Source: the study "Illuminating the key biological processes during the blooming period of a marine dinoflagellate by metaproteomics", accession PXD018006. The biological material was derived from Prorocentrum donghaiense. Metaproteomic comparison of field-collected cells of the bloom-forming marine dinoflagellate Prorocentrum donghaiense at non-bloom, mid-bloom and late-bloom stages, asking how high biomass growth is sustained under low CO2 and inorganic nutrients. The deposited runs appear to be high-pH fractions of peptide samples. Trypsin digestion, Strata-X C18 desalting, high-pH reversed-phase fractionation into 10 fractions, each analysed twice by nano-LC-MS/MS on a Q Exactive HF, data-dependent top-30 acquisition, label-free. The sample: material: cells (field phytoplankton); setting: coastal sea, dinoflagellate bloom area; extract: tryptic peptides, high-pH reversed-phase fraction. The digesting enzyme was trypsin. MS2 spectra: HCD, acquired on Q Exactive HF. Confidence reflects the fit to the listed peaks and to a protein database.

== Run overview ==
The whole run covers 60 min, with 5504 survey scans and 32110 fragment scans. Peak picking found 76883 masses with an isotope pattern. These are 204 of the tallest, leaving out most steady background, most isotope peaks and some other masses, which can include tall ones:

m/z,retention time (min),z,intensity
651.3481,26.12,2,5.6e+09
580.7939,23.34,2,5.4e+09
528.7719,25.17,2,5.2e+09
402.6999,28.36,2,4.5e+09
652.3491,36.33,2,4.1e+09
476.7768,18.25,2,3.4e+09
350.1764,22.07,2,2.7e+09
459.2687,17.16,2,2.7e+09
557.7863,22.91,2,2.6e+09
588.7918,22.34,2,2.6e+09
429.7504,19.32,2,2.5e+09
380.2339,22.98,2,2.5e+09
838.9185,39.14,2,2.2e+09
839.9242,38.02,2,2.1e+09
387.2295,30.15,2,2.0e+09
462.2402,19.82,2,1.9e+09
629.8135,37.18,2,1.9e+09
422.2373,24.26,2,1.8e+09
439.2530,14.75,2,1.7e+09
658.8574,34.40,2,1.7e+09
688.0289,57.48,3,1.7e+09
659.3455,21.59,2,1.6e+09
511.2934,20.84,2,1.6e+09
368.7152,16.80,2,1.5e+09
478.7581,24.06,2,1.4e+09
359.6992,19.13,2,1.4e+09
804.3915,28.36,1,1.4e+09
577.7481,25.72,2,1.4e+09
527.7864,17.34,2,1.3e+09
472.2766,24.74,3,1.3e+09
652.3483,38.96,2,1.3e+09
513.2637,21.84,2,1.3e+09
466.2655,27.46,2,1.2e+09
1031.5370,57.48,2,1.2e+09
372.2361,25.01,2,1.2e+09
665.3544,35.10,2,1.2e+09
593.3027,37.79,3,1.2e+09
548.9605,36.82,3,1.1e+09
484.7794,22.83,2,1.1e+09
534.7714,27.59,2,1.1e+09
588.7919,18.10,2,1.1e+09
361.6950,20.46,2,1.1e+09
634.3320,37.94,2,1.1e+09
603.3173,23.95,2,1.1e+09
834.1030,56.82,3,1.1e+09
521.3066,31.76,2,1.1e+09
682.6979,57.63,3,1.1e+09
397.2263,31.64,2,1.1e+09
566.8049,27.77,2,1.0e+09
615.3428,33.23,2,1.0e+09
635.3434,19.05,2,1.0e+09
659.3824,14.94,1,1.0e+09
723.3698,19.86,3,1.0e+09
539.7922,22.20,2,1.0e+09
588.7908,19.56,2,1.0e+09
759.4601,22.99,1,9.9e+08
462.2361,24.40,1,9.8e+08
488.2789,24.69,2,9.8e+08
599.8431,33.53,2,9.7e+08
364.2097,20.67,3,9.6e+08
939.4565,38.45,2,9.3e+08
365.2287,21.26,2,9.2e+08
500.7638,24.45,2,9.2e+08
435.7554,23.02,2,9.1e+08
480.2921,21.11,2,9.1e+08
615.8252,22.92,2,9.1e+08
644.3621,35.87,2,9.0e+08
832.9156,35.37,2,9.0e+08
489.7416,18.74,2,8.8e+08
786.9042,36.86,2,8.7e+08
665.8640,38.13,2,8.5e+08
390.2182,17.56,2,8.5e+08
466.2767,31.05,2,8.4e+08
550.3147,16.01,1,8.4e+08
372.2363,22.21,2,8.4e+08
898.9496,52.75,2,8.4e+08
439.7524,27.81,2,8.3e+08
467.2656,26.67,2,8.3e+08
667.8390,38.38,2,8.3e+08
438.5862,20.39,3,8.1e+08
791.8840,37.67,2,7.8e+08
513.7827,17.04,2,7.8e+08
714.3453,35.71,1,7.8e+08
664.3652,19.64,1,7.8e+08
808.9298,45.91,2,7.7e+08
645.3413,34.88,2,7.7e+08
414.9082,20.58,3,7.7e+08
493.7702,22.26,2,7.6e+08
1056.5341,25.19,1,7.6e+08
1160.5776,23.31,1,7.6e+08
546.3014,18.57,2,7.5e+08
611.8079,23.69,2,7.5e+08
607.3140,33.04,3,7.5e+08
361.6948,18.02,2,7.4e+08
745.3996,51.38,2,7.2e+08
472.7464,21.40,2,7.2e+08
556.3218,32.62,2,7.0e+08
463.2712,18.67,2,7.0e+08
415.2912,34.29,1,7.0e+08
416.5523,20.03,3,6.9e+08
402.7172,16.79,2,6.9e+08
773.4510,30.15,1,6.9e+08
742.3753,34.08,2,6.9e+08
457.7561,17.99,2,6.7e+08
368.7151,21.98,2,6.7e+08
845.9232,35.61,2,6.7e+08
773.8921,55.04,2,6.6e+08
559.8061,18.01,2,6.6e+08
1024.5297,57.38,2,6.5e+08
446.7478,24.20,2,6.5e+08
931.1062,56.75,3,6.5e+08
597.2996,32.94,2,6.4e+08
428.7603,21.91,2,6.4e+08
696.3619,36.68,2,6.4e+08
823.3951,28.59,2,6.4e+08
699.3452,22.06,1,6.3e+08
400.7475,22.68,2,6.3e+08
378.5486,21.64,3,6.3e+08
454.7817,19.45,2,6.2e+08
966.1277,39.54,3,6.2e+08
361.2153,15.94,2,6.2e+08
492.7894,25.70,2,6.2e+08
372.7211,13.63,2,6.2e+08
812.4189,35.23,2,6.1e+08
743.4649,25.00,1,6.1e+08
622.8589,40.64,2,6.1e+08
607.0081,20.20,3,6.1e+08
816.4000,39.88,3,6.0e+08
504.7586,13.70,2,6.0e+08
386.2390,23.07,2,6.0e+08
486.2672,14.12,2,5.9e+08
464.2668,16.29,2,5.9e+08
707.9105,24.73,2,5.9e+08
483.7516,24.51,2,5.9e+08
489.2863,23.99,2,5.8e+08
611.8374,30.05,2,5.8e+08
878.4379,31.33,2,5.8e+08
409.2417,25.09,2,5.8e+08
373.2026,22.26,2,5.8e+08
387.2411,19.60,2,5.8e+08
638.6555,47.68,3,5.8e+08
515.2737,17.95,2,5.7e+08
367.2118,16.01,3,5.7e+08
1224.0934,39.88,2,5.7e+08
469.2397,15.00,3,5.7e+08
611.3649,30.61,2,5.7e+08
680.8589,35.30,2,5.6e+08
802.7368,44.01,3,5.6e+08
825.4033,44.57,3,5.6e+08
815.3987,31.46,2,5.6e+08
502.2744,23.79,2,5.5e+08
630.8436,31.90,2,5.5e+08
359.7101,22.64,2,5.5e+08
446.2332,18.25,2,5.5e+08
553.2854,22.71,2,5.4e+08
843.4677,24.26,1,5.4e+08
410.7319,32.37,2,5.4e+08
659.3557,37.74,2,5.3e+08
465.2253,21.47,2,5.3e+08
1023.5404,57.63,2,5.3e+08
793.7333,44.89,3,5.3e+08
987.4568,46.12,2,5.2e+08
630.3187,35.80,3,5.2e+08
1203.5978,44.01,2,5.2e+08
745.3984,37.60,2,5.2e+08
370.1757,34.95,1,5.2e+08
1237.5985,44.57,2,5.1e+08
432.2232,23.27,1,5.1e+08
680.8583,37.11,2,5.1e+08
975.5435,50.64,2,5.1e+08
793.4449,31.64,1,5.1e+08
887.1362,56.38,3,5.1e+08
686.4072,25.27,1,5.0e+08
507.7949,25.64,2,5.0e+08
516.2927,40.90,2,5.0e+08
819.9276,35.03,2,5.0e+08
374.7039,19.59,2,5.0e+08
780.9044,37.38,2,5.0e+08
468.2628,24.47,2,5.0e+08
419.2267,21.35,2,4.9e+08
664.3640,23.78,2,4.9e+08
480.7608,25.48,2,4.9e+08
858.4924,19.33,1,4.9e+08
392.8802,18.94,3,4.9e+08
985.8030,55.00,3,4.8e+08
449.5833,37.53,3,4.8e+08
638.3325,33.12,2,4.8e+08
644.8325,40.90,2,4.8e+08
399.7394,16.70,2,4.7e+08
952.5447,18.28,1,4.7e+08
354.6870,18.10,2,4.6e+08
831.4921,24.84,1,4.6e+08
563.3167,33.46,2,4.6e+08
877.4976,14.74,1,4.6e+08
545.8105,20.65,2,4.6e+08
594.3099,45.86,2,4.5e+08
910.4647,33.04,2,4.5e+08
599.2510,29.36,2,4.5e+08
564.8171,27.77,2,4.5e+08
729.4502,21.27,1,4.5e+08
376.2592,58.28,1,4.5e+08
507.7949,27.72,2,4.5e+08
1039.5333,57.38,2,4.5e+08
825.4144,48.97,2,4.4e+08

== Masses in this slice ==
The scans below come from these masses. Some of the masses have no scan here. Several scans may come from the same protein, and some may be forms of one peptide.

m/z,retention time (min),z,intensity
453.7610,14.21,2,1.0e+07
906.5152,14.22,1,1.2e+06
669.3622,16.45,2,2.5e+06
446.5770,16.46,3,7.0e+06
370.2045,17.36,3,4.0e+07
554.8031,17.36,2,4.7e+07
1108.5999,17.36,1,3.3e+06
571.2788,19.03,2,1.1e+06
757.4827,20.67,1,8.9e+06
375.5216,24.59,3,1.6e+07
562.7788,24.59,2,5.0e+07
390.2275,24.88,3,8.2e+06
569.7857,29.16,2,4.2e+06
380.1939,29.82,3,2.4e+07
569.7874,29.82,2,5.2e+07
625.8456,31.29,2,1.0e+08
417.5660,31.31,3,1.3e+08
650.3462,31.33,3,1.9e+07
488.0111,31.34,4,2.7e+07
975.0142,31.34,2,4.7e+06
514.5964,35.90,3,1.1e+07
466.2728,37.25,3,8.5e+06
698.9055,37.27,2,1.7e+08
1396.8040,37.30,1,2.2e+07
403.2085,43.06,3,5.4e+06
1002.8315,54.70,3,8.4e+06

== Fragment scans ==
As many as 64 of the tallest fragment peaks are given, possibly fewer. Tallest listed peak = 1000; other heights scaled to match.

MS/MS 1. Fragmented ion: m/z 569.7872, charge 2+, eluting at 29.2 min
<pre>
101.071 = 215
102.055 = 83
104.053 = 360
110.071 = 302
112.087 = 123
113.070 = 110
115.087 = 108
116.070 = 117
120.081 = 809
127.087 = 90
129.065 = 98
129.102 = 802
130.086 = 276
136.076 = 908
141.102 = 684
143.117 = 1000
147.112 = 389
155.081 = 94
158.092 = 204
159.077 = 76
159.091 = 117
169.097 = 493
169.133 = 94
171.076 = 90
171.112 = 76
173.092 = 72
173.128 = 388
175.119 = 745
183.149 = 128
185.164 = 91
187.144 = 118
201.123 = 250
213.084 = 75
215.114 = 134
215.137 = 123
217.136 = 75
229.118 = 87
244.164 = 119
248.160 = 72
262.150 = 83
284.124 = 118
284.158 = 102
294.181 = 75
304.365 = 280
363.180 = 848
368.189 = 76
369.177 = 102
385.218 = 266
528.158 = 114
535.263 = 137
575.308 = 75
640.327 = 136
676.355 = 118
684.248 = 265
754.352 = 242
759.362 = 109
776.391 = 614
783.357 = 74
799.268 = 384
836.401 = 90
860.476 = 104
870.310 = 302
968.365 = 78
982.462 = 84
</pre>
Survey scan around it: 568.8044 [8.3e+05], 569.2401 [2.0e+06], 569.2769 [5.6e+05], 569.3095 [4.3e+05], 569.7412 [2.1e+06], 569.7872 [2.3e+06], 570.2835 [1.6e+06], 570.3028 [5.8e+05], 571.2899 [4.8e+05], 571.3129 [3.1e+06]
Top hit: RIDLYDMGR [90%]
Peak annotations: 136.08: imm(Y) | 363.18: y3 | 175.12: y1 | 776.39: b6 | 104.05: imm(M) | 385.22: b3 | 754.35: y6 | 158.09: y1-NH3 | 215.11: y2-NH3 | 112.09: imm(R-NH3) | 759.36: b6-NH3 | 982.46: y8 | 368.19: b3-NH3

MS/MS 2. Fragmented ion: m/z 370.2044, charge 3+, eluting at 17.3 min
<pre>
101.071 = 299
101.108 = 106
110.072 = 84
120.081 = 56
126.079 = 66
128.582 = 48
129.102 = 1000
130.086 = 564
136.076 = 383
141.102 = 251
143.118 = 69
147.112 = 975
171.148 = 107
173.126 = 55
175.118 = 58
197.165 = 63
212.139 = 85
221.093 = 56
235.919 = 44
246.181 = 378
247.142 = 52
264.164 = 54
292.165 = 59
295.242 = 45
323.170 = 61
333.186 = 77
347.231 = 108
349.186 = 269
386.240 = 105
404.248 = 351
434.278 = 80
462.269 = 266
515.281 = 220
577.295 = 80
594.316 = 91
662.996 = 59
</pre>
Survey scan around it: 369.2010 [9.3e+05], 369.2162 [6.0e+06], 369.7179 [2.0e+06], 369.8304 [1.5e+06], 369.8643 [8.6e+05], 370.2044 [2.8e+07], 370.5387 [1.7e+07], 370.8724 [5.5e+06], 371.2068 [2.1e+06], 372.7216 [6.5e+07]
Top hit: KYGIDQGTVK [99%]
Peak annotations: 129.10: y1-H2O | 147.11: y1 | 130.09: y1-NH3 | 136.08: imm(Y) | 246.18: y2 | 404.25: y4 | 101.07: imm(Q) | 349.19: b3 | 462.27: b4 | 515.28: y5-NH3 | 347.23: y3 | 101.11: a1 | 386.24: y4-H2O | 434.28: a4 | 577.30: b5 | 292.17: b2 | 221.09: int. YG

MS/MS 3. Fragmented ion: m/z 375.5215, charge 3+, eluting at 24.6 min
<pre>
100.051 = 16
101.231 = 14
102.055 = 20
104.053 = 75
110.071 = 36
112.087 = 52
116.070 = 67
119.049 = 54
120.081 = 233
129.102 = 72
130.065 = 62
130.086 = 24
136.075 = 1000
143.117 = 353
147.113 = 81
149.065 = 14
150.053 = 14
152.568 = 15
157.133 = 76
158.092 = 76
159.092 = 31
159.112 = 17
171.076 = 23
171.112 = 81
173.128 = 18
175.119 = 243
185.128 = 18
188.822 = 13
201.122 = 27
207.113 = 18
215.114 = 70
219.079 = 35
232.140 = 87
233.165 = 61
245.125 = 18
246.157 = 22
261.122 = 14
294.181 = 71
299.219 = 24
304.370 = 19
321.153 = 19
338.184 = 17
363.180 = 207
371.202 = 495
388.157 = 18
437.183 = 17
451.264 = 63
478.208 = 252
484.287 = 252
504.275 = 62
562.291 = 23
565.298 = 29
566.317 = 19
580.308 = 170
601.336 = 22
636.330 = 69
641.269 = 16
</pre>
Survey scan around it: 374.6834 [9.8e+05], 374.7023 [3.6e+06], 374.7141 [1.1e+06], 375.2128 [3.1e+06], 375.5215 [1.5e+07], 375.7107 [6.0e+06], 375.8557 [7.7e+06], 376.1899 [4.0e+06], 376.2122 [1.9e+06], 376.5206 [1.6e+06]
Top hit: RVDLYDMGR [99%]
Peak annotations: 136.08: imm(Y) | 371.20: b3 | 484.29: b4 | 478.21: y4 | 175.12: y1 | 120.08: b2-NH3^2 | 363.18: y3 | 232.14: y2 | 158.09: y1-NH3 | 104.05: imm(M) | 215.11: y2-NH3 | 112.09: imm(R-NH3) | 641.27: y5

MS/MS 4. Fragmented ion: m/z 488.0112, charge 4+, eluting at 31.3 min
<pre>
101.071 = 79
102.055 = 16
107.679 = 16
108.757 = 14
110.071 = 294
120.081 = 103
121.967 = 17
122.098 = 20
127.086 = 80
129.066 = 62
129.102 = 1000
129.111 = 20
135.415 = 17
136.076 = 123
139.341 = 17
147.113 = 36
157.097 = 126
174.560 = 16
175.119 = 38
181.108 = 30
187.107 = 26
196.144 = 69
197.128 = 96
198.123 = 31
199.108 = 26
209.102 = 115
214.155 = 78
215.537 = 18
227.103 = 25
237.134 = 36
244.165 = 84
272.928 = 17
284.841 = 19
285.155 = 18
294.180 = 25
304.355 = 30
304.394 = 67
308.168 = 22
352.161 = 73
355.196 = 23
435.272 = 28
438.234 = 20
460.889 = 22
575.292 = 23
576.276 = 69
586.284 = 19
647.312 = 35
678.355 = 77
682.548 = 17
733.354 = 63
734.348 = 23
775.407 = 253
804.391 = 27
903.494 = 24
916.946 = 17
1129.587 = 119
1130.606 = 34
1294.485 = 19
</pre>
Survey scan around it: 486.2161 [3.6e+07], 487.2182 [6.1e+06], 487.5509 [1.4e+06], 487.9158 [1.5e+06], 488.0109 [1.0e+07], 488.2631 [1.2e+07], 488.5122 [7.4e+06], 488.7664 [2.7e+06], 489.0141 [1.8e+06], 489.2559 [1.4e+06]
Top hit: GVQIDVHAPEKPNEFLR [99%]
Peak annotations: 129.10: a2 | 110.07: imm(H) | 775.41: y6 | 157.10: b2 | 1129.59: y9 | 209.10: int. HA | 120.08: imm(F) | 101.07: imm(Q) | 678.36: y5 | 352.16: int. DVH | 175.12: y1 | 237.13: int. VH | 181.11: int. HA-CO | 435.27: y3 | 199.11: int. PE-CO | 227.10: int. PE | 903.49: y7 | 355.20: int. PEK | 308.17: int. VHA | 285.16: b3 | 102.06: imm(E)

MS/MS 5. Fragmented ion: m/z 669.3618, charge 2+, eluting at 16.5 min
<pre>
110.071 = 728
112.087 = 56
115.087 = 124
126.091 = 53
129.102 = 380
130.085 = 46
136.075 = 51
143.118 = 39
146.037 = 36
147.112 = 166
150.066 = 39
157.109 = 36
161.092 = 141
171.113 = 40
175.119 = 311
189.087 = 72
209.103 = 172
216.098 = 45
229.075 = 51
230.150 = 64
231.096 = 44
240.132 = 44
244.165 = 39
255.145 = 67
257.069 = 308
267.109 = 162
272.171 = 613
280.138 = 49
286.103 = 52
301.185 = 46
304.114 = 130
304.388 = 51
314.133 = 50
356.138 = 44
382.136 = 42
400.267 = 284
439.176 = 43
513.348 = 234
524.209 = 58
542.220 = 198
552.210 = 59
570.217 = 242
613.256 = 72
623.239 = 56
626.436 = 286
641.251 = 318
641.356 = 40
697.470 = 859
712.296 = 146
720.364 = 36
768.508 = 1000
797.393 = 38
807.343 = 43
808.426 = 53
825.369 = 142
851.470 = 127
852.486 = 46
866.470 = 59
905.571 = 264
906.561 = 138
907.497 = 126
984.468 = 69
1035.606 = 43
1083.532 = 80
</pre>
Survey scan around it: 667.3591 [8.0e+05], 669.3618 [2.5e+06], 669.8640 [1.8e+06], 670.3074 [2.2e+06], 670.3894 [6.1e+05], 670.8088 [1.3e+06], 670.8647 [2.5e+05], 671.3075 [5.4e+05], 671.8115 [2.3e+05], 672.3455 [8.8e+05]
Top hit: TSDEHAALLKPR [99%]
Peak annotations: 768.51: y7 | 697.47: y6 | 110.07: imm(H) | 272.17: y2 | 641.25: b6 | 175.12: y1 | 626.44: y5 | 400.27: y3 | 905.57: y8 | 570.22: b5 | 513.35: y4 | 542.22: a5 | 209.10: int. HA | 267.11: int. EH | 712.30: b7 | 825.37: b8 | 161.09: a2 | 304.11: b3 | 189.09: b2 | 613.26: a6 | 255.15: y2-NH3 | 552.21: b5-H2O | 112.09: imm(R-NH3) | 623.24: b6-H2O | 286.10: b3-H2O | 280.14: int. HAA | 382.14: int. DEH | 157.11: y1-H2O

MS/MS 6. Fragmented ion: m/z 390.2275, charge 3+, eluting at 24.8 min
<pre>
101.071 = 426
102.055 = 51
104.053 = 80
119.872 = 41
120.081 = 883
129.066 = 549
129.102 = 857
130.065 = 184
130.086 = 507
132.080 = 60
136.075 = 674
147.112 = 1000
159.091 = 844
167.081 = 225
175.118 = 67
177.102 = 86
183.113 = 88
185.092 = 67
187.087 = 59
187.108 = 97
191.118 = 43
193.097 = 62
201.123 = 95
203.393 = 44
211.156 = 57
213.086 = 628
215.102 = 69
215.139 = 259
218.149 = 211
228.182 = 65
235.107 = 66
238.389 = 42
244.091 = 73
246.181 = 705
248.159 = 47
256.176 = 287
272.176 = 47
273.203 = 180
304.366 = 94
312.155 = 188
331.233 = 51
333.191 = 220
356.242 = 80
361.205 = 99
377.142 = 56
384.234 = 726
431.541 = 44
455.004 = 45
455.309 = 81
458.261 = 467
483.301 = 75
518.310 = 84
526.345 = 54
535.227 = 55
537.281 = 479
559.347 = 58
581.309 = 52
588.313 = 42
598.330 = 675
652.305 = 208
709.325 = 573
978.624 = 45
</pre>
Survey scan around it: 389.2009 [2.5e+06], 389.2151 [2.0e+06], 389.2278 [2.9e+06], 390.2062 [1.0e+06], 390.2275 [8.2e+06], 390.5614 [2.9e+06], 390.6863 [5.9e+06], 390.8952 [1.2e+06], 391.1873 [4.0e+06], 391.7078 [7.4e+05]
Top hit: RVQVDLPDVK [99%]
Peak annotations: 147.11: y1 | 120.08: b2-NH3^2 | 129.10: y1-H2O | 384.23: b3 | 246.18: y2 | 598.33: b5 | 130.09: y1-NH3 | 458.26: y4 | 101.07: imm(Q) | 256.18: b2 | 312.16: int. PDV | 361.21: y3 | 455.31: a4 | 356.24: a3 | 483.30: b4 | 228.18: a2 | 581.31: b5-NH3

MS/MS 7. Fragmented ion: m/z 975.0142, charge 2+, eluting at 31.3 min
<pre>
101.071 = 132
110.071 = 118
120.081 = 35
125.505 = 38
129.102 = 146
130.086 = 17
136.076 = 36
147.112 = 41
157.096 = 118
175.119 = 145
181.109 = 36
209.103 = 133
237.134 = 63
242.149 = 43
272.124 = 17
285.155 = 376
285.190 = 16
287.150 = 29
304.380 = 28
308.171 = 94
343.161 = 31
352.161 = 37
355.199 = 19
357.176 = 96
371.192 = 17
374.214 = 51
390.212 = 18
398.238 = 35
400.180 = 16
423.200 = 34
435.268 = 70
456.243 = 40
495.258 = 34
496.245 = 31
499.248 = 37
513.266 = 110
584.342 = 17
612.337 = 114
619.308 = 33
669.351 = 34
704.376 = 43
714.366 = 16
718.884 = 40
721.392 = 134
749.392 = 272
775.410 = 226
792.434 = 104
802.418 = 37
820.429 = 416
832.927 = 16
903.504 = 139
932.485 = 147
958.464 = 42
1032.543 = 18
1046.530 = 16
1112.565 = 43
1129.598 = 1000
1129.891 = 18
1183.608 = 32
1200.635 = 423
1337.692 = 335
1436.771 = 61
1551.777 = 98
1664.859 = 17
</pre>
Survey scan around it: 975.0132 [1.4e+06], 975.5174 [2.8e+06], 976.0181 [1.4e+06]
Same neutral mass as scan 4, in a different charge state and at about the same time. Shared peaks include scan 4's b2, b3, y1, y3, y6, y7 and y9.
Top hit: GVQIDVHAPEKPNEFLR [99%]
Peak annotations: 1129.60: y9 | 1200.64: y10 | 820.43: b8 | 285.16: b3 | 1337.69: y11 | 749.39: b7 | 775.41: y6 | 129.10: a2 | 175.12: y1 | 903.50: y7 | 721.39: a7 | 209.10: int. HA | 101.07: imm(Q) | 110.07: imm(H) | 157.10: b2 | 612.34: b6 | 513.27: b5 | 792.43: a8 | 1551.78: y13 | 357.18: int. QID | 308.17: int. VHA | 435.27: y3 | 237.13: int. VH | 1436.77: y12 | 1112.57: y9-NH3 | 242.15: int. QI | 456.24: int. VQID | 718.88: y12^2 | 802.42: b8-H2O | 352.16: int. DVH | 181.11: int. HA-CO | 398.24: b4 | 120.08: imm(F) | 495.26: b5-H2O | 669.35: y11^2 | 423.20: int. DVHA | 1183.61: y10-NH3 | 496.25: b5-NH3 | 355.20: int. PEK | 1032.54: y8 | 584.34: a6 | 1664.86: y14 | 1046.53: b10

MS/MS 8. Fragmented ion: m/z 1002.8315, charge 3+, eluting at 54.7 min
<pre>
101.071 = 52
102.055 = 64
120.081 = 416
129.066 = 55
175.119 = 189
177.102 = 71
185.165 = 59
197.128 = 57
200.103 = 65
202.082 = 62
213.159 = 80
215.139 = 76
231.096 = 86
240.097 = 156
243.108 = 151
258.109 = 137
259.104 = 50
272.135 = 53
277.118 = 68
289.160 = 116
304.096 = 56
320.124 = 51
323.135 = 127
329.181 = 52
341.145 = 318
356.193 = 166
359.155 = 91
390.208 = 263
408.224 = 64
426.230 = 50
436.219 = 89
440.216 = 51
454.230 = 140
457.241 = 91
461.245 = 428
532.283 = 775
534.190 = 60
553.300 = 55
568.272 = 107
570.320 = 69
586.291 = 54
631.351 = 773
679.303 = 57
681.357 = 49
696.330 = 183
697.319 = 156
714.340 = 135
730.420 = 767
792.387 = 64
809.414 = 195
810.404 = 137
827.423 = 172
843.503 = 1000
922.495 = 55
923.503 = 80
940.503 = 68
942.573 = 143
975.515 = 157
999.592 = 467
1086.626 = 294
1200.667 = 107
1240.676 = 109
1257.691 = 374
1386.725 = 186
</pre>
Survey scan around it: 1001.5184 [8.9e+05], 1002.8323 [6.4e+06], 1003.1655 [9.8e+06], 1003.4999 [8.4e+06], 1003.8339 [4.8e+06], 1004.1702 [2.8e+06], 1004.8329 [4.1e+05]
Top hit: EQTLNQILTEMDGFEGNSGVIVVAATNR [99%]
Peak annotations: 843.50: y8 | 532.28: y5 | 631.35: y6 | 730.42: y7 | 999.59: y10 | 461.25: y4 | 120.08: imm(F) | 1257.69: y13 | 341.15: b3-H2O | 1086.63: y11 | 390.21: y3 | 809.41: b7-H2O | 175.12: y1 | 1386.73: y14 | 696.33: b6-H2O | 827.42: b7 | 356.19: int. LNQ | 240.10: b2-H2O | 697.32: b6-NH3 | 243.11: int. NQ | 942.57: y9 | 454.23: b4-H2O | 258.11: b2 | 810.40: b7-NH3 | 714.34: b6 | 289.16: y2 | 568.27: b5-H2O | 1200.67: y12 | 457.24: int. QTLN | 359.16: b3 | 231.10: int. TE | 213.16: int. VI | 215.14: int. TL | 277.12: int. FE | 940.50: b8 | 102.06: a1 | 202.08: int. NS | 185.17: int. VI-CO | 197.13: int. TL-H2O | 304.10: int. MDG | 922.50: b8-H2O | 272.14: y2-NH3 | 101.07: imm(Q) | 329.18: int. TLN | 320.12: int. DGF | 259.10: int. GNS

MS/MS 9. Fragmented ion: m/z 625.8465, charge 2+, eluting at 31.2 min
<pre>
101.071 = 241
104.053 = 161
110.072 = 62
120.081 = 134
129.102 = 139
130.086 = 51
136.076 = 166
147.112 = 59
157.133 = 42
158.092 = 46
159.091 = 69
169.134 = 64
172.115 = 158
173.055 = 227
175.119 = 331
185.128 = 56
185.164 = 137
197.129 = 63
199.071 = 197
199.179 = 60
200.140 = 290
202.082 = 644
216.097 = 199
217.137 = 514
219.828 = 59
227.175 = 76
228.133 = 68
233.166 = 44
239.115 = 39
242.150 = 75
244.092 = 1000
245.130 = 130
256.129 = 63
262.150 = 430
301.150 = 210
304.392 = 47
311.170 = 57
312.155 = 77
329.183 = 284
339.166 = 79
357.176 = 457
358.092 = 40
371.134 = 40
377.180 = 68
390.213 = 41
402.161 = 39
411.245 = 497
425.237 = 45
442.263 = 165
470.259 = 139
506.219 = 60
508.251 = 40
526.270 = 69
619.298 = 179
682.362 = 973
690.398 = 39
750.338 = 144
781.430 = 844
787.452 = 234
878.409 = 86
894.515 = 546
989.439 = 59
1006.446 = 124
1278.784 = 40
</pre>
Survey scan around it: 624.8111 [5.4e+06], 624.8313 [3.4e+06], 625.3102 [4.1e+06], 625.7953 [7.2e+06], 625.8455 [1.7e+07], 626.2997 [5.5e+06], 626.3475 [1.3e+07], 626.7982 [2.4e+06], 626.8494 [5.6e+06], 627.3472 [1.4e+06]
Top hit: N[Deamidated]GALLVGVDHVR [98%]
Peak annotations: 244.09: b3 | 682.36: y6 | 781.43: y7 | 894.52: y8 | 411.25: y3 | 357.18: b4 | 175.12: y1 | 329.18: a4 | 173.06: b2 | 216.10: a3 | 442.26: a5 | 470.26: b5 | 339.17: b4-H2O | 227.18: int. LL | 242.15: int. GAL | 526.27: y4 | 110.07: imm(H) | 199.18: int. LL-CO | 185.13: int. AL | 158.09: y1-NH3 | 157.13: int. AL-CO

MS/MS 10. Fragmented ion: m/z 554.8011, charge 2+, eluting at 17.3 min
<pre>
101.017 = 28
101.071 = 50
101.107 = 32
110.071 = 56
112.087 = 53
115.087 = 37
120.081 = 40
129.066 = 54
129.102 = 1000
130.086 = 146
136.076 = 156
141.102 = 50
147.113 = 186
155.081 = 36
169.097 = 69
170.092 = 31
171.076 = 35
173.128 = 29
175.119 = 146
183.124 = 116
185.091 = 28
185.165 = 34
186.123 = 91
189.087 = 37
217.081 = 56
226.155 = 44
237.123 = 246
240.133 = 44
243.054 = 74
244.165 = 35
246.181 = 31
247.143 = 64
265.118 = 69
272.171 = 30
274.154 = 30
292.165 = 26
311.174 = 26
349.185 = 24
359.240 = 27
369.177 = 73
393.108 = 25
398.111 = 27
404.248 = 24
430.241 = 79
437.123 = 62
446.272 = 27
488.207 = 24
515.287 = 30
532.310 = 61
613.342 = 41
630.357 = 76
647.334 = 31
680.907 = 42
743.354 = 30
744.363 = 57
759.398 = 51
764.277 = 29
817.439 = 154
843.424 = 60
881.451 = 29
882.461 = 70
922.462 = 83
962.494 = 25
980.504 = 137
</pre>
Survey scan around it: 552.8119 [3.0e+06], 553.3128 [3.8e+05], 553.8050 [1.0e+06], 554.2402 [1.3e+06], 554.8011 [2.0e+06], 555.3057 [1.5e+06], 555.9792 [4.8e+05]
The same neutral mass as scan 2, at another charge and at about the same time. The peaks in common include scan 2's b2, b3, y1, y2 and y4.
Top hit: KYGIDQGTVK [99%]
Peak annotations: 129.10: y1-H2O | 147.11: y1 | 136.08: imm(Y) | 817.44: y8 | 130.09: y1-NH3 | 980.50: y9 | 532.31: y5 | 744.36: b7-H2O | 101.07: imm(Q) | 101.11: a1 | 246.18: y2 | 647.33: y6 | 274.15: b2-H2O | 292.17: b2 | 962.49: b9 | 349.19: b3 | 404.25: y4

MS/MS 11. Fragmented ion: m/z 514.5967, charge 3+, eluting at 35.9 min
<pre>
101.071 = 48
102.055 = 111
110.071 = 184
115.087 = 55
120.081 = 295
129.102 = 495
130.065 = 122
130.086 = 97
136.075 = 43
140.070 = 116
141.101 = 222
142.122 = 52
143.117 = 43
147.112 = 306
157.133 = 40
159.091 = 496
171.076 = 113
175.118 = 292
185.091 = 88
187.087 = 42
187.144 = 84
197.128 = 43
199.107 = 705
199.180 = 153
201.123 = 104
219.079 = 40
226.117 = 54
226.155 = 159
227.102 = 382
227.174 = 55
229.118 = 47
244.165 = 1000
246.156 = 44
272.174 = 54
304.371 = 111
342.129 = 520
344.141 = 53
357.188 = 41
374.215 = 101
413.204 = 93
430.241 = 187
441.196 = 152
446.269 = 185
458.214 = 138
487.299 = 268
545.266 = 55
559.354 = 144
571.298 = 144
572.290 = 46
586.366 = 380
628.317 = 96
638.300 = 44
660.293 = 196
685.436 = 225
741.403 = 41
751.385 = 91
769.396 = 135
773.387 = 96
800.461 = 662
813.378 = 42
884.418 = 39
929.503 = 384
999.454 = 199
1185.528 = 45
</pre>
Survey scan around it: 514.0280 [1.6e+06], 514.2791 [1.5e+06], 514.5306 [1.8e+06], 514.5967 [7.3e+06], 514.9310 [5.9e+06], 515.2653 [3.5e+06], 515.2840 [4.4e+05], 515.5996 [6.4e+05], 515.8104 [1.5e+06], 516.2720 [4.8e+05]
Top hit: IWRDPTLDDWPK [99%]
Peak annotations: 244.17: y2 | 159.09: imm(W) | 129.10: y1-H2O | 147.11: y1 | 660.29: y5 | 430.24: y3 | 226.16: y2-H2O | 571.30: b4 | 458.21: int. WRD | 769.40: b6 | 130.09: y1-NH3 | 773.39: y6 | 751.39: b6-H2O | 545.27: y4 | 272.17: a2 | 344.14: int. LDD | 741.40: a6

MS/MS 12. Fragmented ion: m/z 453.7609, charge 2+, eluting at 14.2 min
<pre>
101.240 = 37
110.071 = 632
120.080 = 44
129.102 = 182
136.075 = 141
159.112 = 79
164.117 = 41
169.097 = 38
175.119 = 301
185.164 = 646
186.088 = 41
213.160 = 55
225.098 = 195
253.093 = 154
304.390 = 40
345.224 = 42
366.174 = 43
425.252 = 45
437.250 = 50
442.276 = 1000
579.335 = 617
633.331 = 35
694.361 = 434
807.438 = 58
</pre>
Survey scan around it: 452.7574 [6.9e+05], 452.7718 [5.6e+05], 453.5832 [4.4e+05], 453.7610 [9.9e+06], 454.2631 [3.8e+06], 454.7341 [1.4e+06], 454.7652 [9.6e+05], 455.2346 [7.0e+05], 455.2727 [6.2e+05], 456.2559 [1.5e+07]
Top hit: VIDHPAVR [99%]
Peak annotations: 442.28: y4 | 185.16: a2 | 110.07: imm(H) | 579.34: y5 | 694.36: y6 | 175.12: y1 | 225.10: int. DH-CO | 253.09: int. DH | 807.44: y7 | 213.16: b2 | 425.25: y4-NH3 | 366.17: int. IDH | 345.22: y3 | 169.10: int. PA | 633.33: b6

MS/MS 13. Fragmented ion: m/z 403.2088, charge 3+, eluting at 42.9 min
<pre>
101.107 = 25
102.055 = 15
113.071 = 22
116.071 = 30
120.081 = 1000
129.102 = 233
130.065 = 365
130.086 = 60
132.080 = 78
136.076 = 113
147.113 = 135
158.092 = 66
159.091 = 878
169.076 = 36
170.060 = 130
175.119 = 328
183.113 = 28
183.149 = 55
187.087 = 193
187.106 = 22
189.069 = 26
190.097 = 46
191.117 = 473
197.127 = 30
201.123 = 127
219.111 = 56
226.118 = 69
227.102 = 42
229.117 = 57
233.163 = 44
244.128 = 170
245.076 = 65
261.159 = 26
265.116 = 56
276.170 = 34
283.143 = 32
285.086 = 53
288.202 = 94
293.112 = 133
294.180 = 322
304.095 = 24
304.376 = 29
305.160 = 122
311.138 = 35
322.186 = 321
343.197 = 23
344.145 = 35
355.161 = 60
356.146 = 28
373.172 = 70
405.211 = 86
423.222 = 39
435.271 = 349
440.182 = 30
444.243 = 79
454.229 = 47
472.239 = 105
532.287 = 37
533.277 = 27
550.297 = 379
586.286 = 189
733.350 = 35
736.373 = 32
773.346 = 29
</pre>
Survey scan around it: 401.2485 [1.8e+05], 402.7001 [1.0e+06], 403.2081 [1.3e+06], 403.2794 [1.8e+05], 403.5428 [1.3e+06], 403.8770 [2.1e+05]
Top hit: KDEVWDLFR [99%]
Peak annotations: 120.08: imm(F) | 159.09: imm(W) | 550.30: y4 | 435.27: y3 | 175.12: y1 | 322.19: y2 | 187.09: b3^2 | 244.13: b2 | 201.12: int. EV-CO | 305.16: y2-NH3 | 472.24: b4 | 444.24: a4 | 373.17: b3 | 226.12: b2-H2O | 158.09: y1-NH3 | 245.08: int. DE | 355.16: b3-H2O | 229.12: int. EV | 454.23: b4-H2O | 233.16: int. LF-CO | 227.10: b2-NH3 | 532.29: y4-H2O | 344.15: int. DEV | 736.37: y5 | 773.35: b6 | 356.15: b3-NH3 | 261.16: int. LF | 101.11: a1 | 102.06: imm(E)

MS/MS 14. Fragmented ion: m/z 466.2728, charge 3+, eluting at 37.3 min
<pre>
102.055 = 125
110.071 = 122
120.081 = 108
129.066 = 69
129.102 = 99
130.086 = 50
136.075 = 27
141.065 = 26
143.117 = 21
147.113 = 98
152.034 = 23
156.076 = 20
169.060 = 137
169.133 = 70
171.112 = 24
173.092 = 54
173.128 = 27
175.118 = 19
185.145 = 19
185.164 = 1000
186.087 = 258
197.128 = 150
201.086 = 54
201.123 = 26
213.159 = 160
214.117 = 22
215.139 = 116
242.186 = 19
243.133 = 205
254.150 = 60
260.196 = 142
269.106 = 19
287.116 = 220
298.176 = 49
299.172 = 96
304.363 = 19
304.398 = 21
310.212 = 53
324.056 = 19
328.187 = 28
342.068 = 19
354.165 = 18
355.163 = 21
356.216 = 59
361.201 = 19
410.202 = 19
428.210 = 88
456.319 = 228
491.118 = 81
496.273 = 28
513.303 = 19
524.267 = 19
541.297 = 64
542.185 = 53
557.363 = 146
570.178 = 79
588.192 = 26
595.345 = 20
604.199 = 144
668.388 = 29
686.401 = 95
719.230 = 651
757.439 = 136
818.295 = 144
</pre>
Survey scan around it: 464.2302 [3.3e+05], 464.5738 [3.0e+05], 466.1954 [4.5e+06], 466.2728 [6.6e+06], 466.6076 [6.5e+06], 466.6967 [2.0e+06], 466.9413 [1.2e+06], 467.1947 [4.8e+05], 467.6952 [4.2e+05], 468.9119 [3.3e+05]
Top hit: GQIELVAETPVLK [99%]
Peak annotations: 186.09: b2 | 456.32: y4 | 557.36: y5 | 260.20: y2 | 169.06: b2-NH3 | 757.44: y7 | 102.06: imm(E) | 129.10: y1-H2O | 147.11: y1 | 299.17: b3 | 686.40: y6 | 428.21: b4 | 541.30: b5 | 356.22: int. IEL | 310.21: int. PVL | 130.09: y1-NH3 | 298.18: int. TPV | 668.39: y6-H2O | 242.19: y2-H2O | 524.27: b5-NH3 | 410.20: b4-H2O | 513.30: a5

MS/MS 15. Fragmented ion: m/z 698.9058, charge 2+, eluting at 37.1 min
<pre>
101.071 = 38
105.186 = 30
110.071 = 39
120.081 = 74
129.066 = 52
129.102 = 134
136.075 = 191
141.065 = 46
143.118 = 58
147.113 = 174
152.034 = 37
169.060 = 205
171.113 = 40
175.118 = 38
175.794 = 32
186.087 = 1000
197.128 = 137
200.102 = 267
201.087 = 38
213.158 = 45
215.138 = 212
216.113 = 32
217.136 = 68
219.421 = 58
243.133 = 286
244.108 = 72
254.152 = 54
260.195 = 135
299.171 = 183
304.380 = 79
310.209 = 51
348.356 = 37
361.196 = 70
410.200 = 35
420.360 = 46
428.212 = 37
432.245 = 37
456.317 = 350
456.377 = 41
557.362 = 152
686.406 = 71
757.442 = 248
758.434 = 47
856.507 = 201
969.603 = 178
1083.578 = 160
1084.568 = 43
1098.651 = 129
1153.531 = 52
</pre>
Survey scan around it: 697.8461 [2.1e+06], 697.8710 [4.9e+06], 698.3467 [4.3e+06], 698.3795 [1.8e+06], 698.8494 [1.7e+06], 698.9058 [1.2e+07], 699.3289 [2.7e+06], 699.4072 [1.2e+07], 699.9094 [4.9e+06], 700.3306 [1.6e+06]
Same neutral mass as scan 14, in a different charge state and at about the same time. The peaks in common include scan 14's b3, b4, y1, y2, y4, y5, y6 and y7.
Top hit: GQIELVAETPVLK [99%]
Peak annotations: 186.09: b2 | 456.32: y4 | 243.13: int. IE | 757.44: y7 | 215.14: int. IE-CO | 169.06: b2-NH3 | 856.51: y8 | 299.17: b3 | 969.60: y9 | 147.11: y1 | 557.36: y5 | 197.13: int. PV | 260.20: y2 | 129.10: y1-H2O | 686.41: y6 | 143.12: int. VA-CO | 310.21: int. PVL | 213.16: int. LV | 171.11: int. VA | 201.09: int. AE | 101.07: imm(Q) | 428.21: b4 | 410.20: b4-H2O

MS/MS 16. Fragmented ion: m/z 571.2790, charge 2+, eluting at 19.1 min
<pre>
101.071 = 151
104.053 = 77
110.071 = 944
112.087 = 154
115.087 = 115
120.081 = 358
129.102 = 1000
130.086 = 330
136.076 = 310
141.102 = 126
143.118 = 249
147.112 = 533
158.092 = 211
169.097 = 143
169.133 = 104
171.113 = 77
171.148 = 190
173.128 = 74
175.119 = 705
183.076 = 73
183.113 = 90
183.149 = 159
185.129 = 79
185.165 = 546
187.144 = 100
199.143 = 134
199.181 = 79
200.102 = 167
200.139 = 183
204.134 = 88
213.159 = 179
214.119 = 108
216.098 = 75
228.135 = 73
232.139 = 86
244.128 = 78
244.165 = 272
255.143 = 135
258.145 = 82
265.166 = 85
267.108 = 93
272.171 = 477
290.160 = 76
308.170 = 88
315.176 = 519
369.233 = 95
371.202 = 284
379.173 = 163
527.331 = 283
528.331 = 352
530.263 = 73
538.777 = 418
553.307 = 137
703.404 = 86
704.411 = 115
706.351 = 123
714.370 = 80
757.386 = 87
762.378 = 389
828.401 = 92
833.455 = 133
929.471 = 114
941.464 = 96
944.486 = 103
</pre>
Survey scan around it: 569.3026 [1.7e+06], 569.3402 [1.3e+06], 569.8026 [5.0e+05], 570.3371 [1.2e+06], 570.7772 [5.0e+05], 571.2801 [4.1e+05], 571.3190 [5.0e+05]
Top hit: RVDLYDM[Oxidation]GR picked at isotope +1 [98%]
Peak annotations: 175.12: y1 | 315.18: b5-H2O^2 | 538.78: parent-CH4SO^2 | 762.38: b6 | 136.08: imm(Y) | 371.20: b3 | 158.09: y1-NH3 | 379.17: y3 | 112.09: imm(R-NH3) | 706.35: y6-CH4SO | 232.14: y2 | 104.05: imm(M)

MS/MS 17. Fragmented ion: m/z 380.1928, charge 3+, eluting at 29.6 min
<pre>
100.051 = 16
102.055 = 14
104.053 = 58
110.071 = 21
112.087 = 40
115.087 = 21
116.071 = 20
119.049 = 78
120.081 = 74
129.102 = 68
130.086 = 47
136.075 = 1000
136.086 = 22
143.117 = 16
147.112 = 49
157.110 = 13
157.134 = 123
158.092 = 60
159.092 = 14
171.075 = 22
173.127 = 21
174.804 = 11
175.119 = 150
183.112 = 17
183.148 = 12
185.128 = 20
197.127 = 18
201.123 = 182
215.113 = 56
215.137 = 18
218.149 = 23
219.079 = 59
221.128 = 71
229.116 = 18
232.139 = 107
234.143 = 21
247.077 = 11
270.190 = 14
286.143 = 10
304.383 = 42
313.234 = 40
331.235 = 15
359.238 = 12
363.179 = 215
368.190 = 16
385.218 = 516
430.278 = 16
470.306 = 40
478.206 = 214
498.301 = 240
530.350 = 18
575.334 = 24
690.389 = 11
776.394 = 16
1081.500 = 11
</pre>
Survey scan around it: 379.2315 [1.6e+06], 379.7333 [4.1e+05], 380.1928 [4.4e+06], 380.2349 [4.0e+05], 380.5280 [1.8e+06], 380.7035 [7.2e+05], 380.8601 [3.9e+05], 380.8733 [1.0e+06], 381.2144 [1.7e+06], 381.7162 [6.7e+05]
The same neutral mass as scan 1, at another charge and at about the same time. Recurring here: that scan's b3, b6, y1 and y3.
Top hit: RIDLYDMGR [99%]
Peak annotations: 136.08: imm(Y) | 385.22: b3 | 498.30: b4 | 363.18: y3 | 478.21: y4 | 201.12: int. ID-CO | 175.12: y1 | 232.14: y2 | 158.09: y1-NH3 | 104.05: imm(M) | 215.11: y2-NH3 | 470.31: a4 | 112.09: imm(R-NH3) | 229.12: int. ID | 368.19: b3-NH3 | 776.39: b6 | 270.19: b2 | 157.11: y1-H2O

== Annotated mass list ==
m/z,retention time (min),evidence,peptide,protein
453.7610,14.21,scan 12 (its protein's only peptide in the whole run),VIDHPAVR,B30.2/SPRY domain-containing protein (A0ABN9XHY3) (rests on one peptide)
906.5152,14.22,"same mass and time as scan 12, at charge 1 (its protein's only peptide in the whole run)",VIDHPAVR,B30.2/SPRY domain-containing protein (A0ABN9XHY3) (rests on one peptide)
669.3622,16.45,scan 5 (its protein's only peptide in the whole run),TSDEHAALLKPR,Uncharacterized protein (A0ABN9U8E9) (rests on one peptide)
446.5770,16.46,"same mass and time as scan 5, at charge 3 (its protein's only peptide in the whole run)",TSDEHAALLKPR,Uncharacterized protein (A0ABN9U8E9) (rests on one peptide)
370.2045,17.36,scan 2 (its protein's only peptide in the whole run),KYGIDQGTVK,Cytochrome b5 heme-binding domain-containing protein (A0ABN9S3P8) (rests on one peptide)
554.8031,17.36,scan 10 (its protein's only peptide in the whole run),KYGIDQGTVK,Cytochrome b5 heme-binding domain-containing protein (A0ABN9S3P8) (rests on one peptide)
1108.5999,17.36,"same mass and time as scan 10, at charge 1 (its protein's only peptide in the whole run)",KYGIDQGTVK,Cytochrome b5 heme-binding domain-containing protein (A0ABN9S3P8) (rests on one peptide)
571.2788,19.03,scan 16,RVDLYDM[Oxidation]GR picked at isotope +1,a variant or close relative of AAA+ ATPase domain-containing protein (A0ABN9WG62)
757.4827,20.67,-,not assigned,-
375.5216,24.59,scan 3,RVDLYDMGR,a variant or close relative of AAA+ ATPase domain-containing protein (A0ABN9WG62)
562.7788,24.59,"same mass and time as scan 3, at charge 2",RVDLYDMGR,a variant or close relative of AAA+ ATPase domain-containing protein (A0ABN9WG62)
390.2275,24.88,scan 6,RVQVDLPDVK,AAA+ ATPase domain-containing protein (A0ABN9WG62)
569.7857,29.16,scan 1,RIDLYDMGR,AAA+ ATPase domain-containing protein (A0ABN9WG62)
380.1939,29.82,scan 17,RIDLYDMGR,AAA+ ATPase domain-containing protein (A0ABN9WG62)
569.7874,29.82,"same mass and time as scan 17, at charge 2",RIDLYDMGR,AAA+ ATPase domain-containing protein (A0ABN9WG62)
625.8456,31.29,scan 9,N[Deamidated]GALLVGVDHVR,Large ribosomal subunit protein uL10-like insertion domain-containing protein (A0ABN9R534)
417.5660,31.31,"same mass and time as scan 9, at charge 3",N[Deamidated]GALLVGVDHVR,Large ribosomal subunit protein uL10-like insertion domain-containing protein (A0ABN9R534)
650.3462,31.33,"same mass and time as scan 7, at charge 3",GVQIDVHAPEKPNEFLR,AAA+ ATPase domain-containing protein (A0ABN9WG62)
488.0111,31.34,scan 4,GVQIDVHAPEKPNEFLR,AAA+ ATPase domain-containing protein (A0ABN9WG62)
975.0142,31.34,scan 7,GVQIDVHAPEKPNEFLR,AAA+ ATPase domain-containing protein (A0ABN9WG62)
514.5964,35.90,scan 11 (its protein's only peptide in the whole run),IWRDPTLDDWPK,RRM domain-containing protein (A0ABN9Q2D4) (rests on one peptide)
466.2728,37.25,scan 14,GQIELVAETPVLK,Large ribosomal subunit protein uL10-like insertion domain-containing protein (A0ABN9R534)
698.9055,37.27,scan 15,GQIELVAETPVLK,Large ribosomal subunit protein uL10-like insertion domain-containing protein (A0ABN9R534)
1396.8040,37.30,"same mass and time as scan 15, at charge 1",GQIELVAETPVLK,Large ribosomal subunit protein uL10-like insertion domain-containing protein (A0ABN9R534)
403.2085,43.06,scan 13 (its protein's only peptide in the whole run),KDEVWDLFR,RRM domain-containing protein (A0ABN9SGZ7) (rests on one peptide)
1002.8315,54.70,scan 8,EQTLNQILTEMDGFEGNSGVIVVAATNR,AAA+ ATPase domain-containing protein (A0ABN9WG62)

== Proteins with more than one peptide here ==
- Scans 1, 3, 4, 6, 7, 8, 16 and 17: 5 peptides of AAA+ ATPase domain-containing protein (PCOR1329_LOCUS67048, A0ABN9WG62, Prorocentrum cordatum) or of its close relatives.
- Scans 9, 14 and 15: 2 peptides of Large ribosomal subunit protein uL10-like insertion domain-containing protein (PCOR1329_LOCUS15987, A0ABN9R534, Prorocentrum cordatum). These scans cover residues 59-70 and 187-199 of its 355 residues.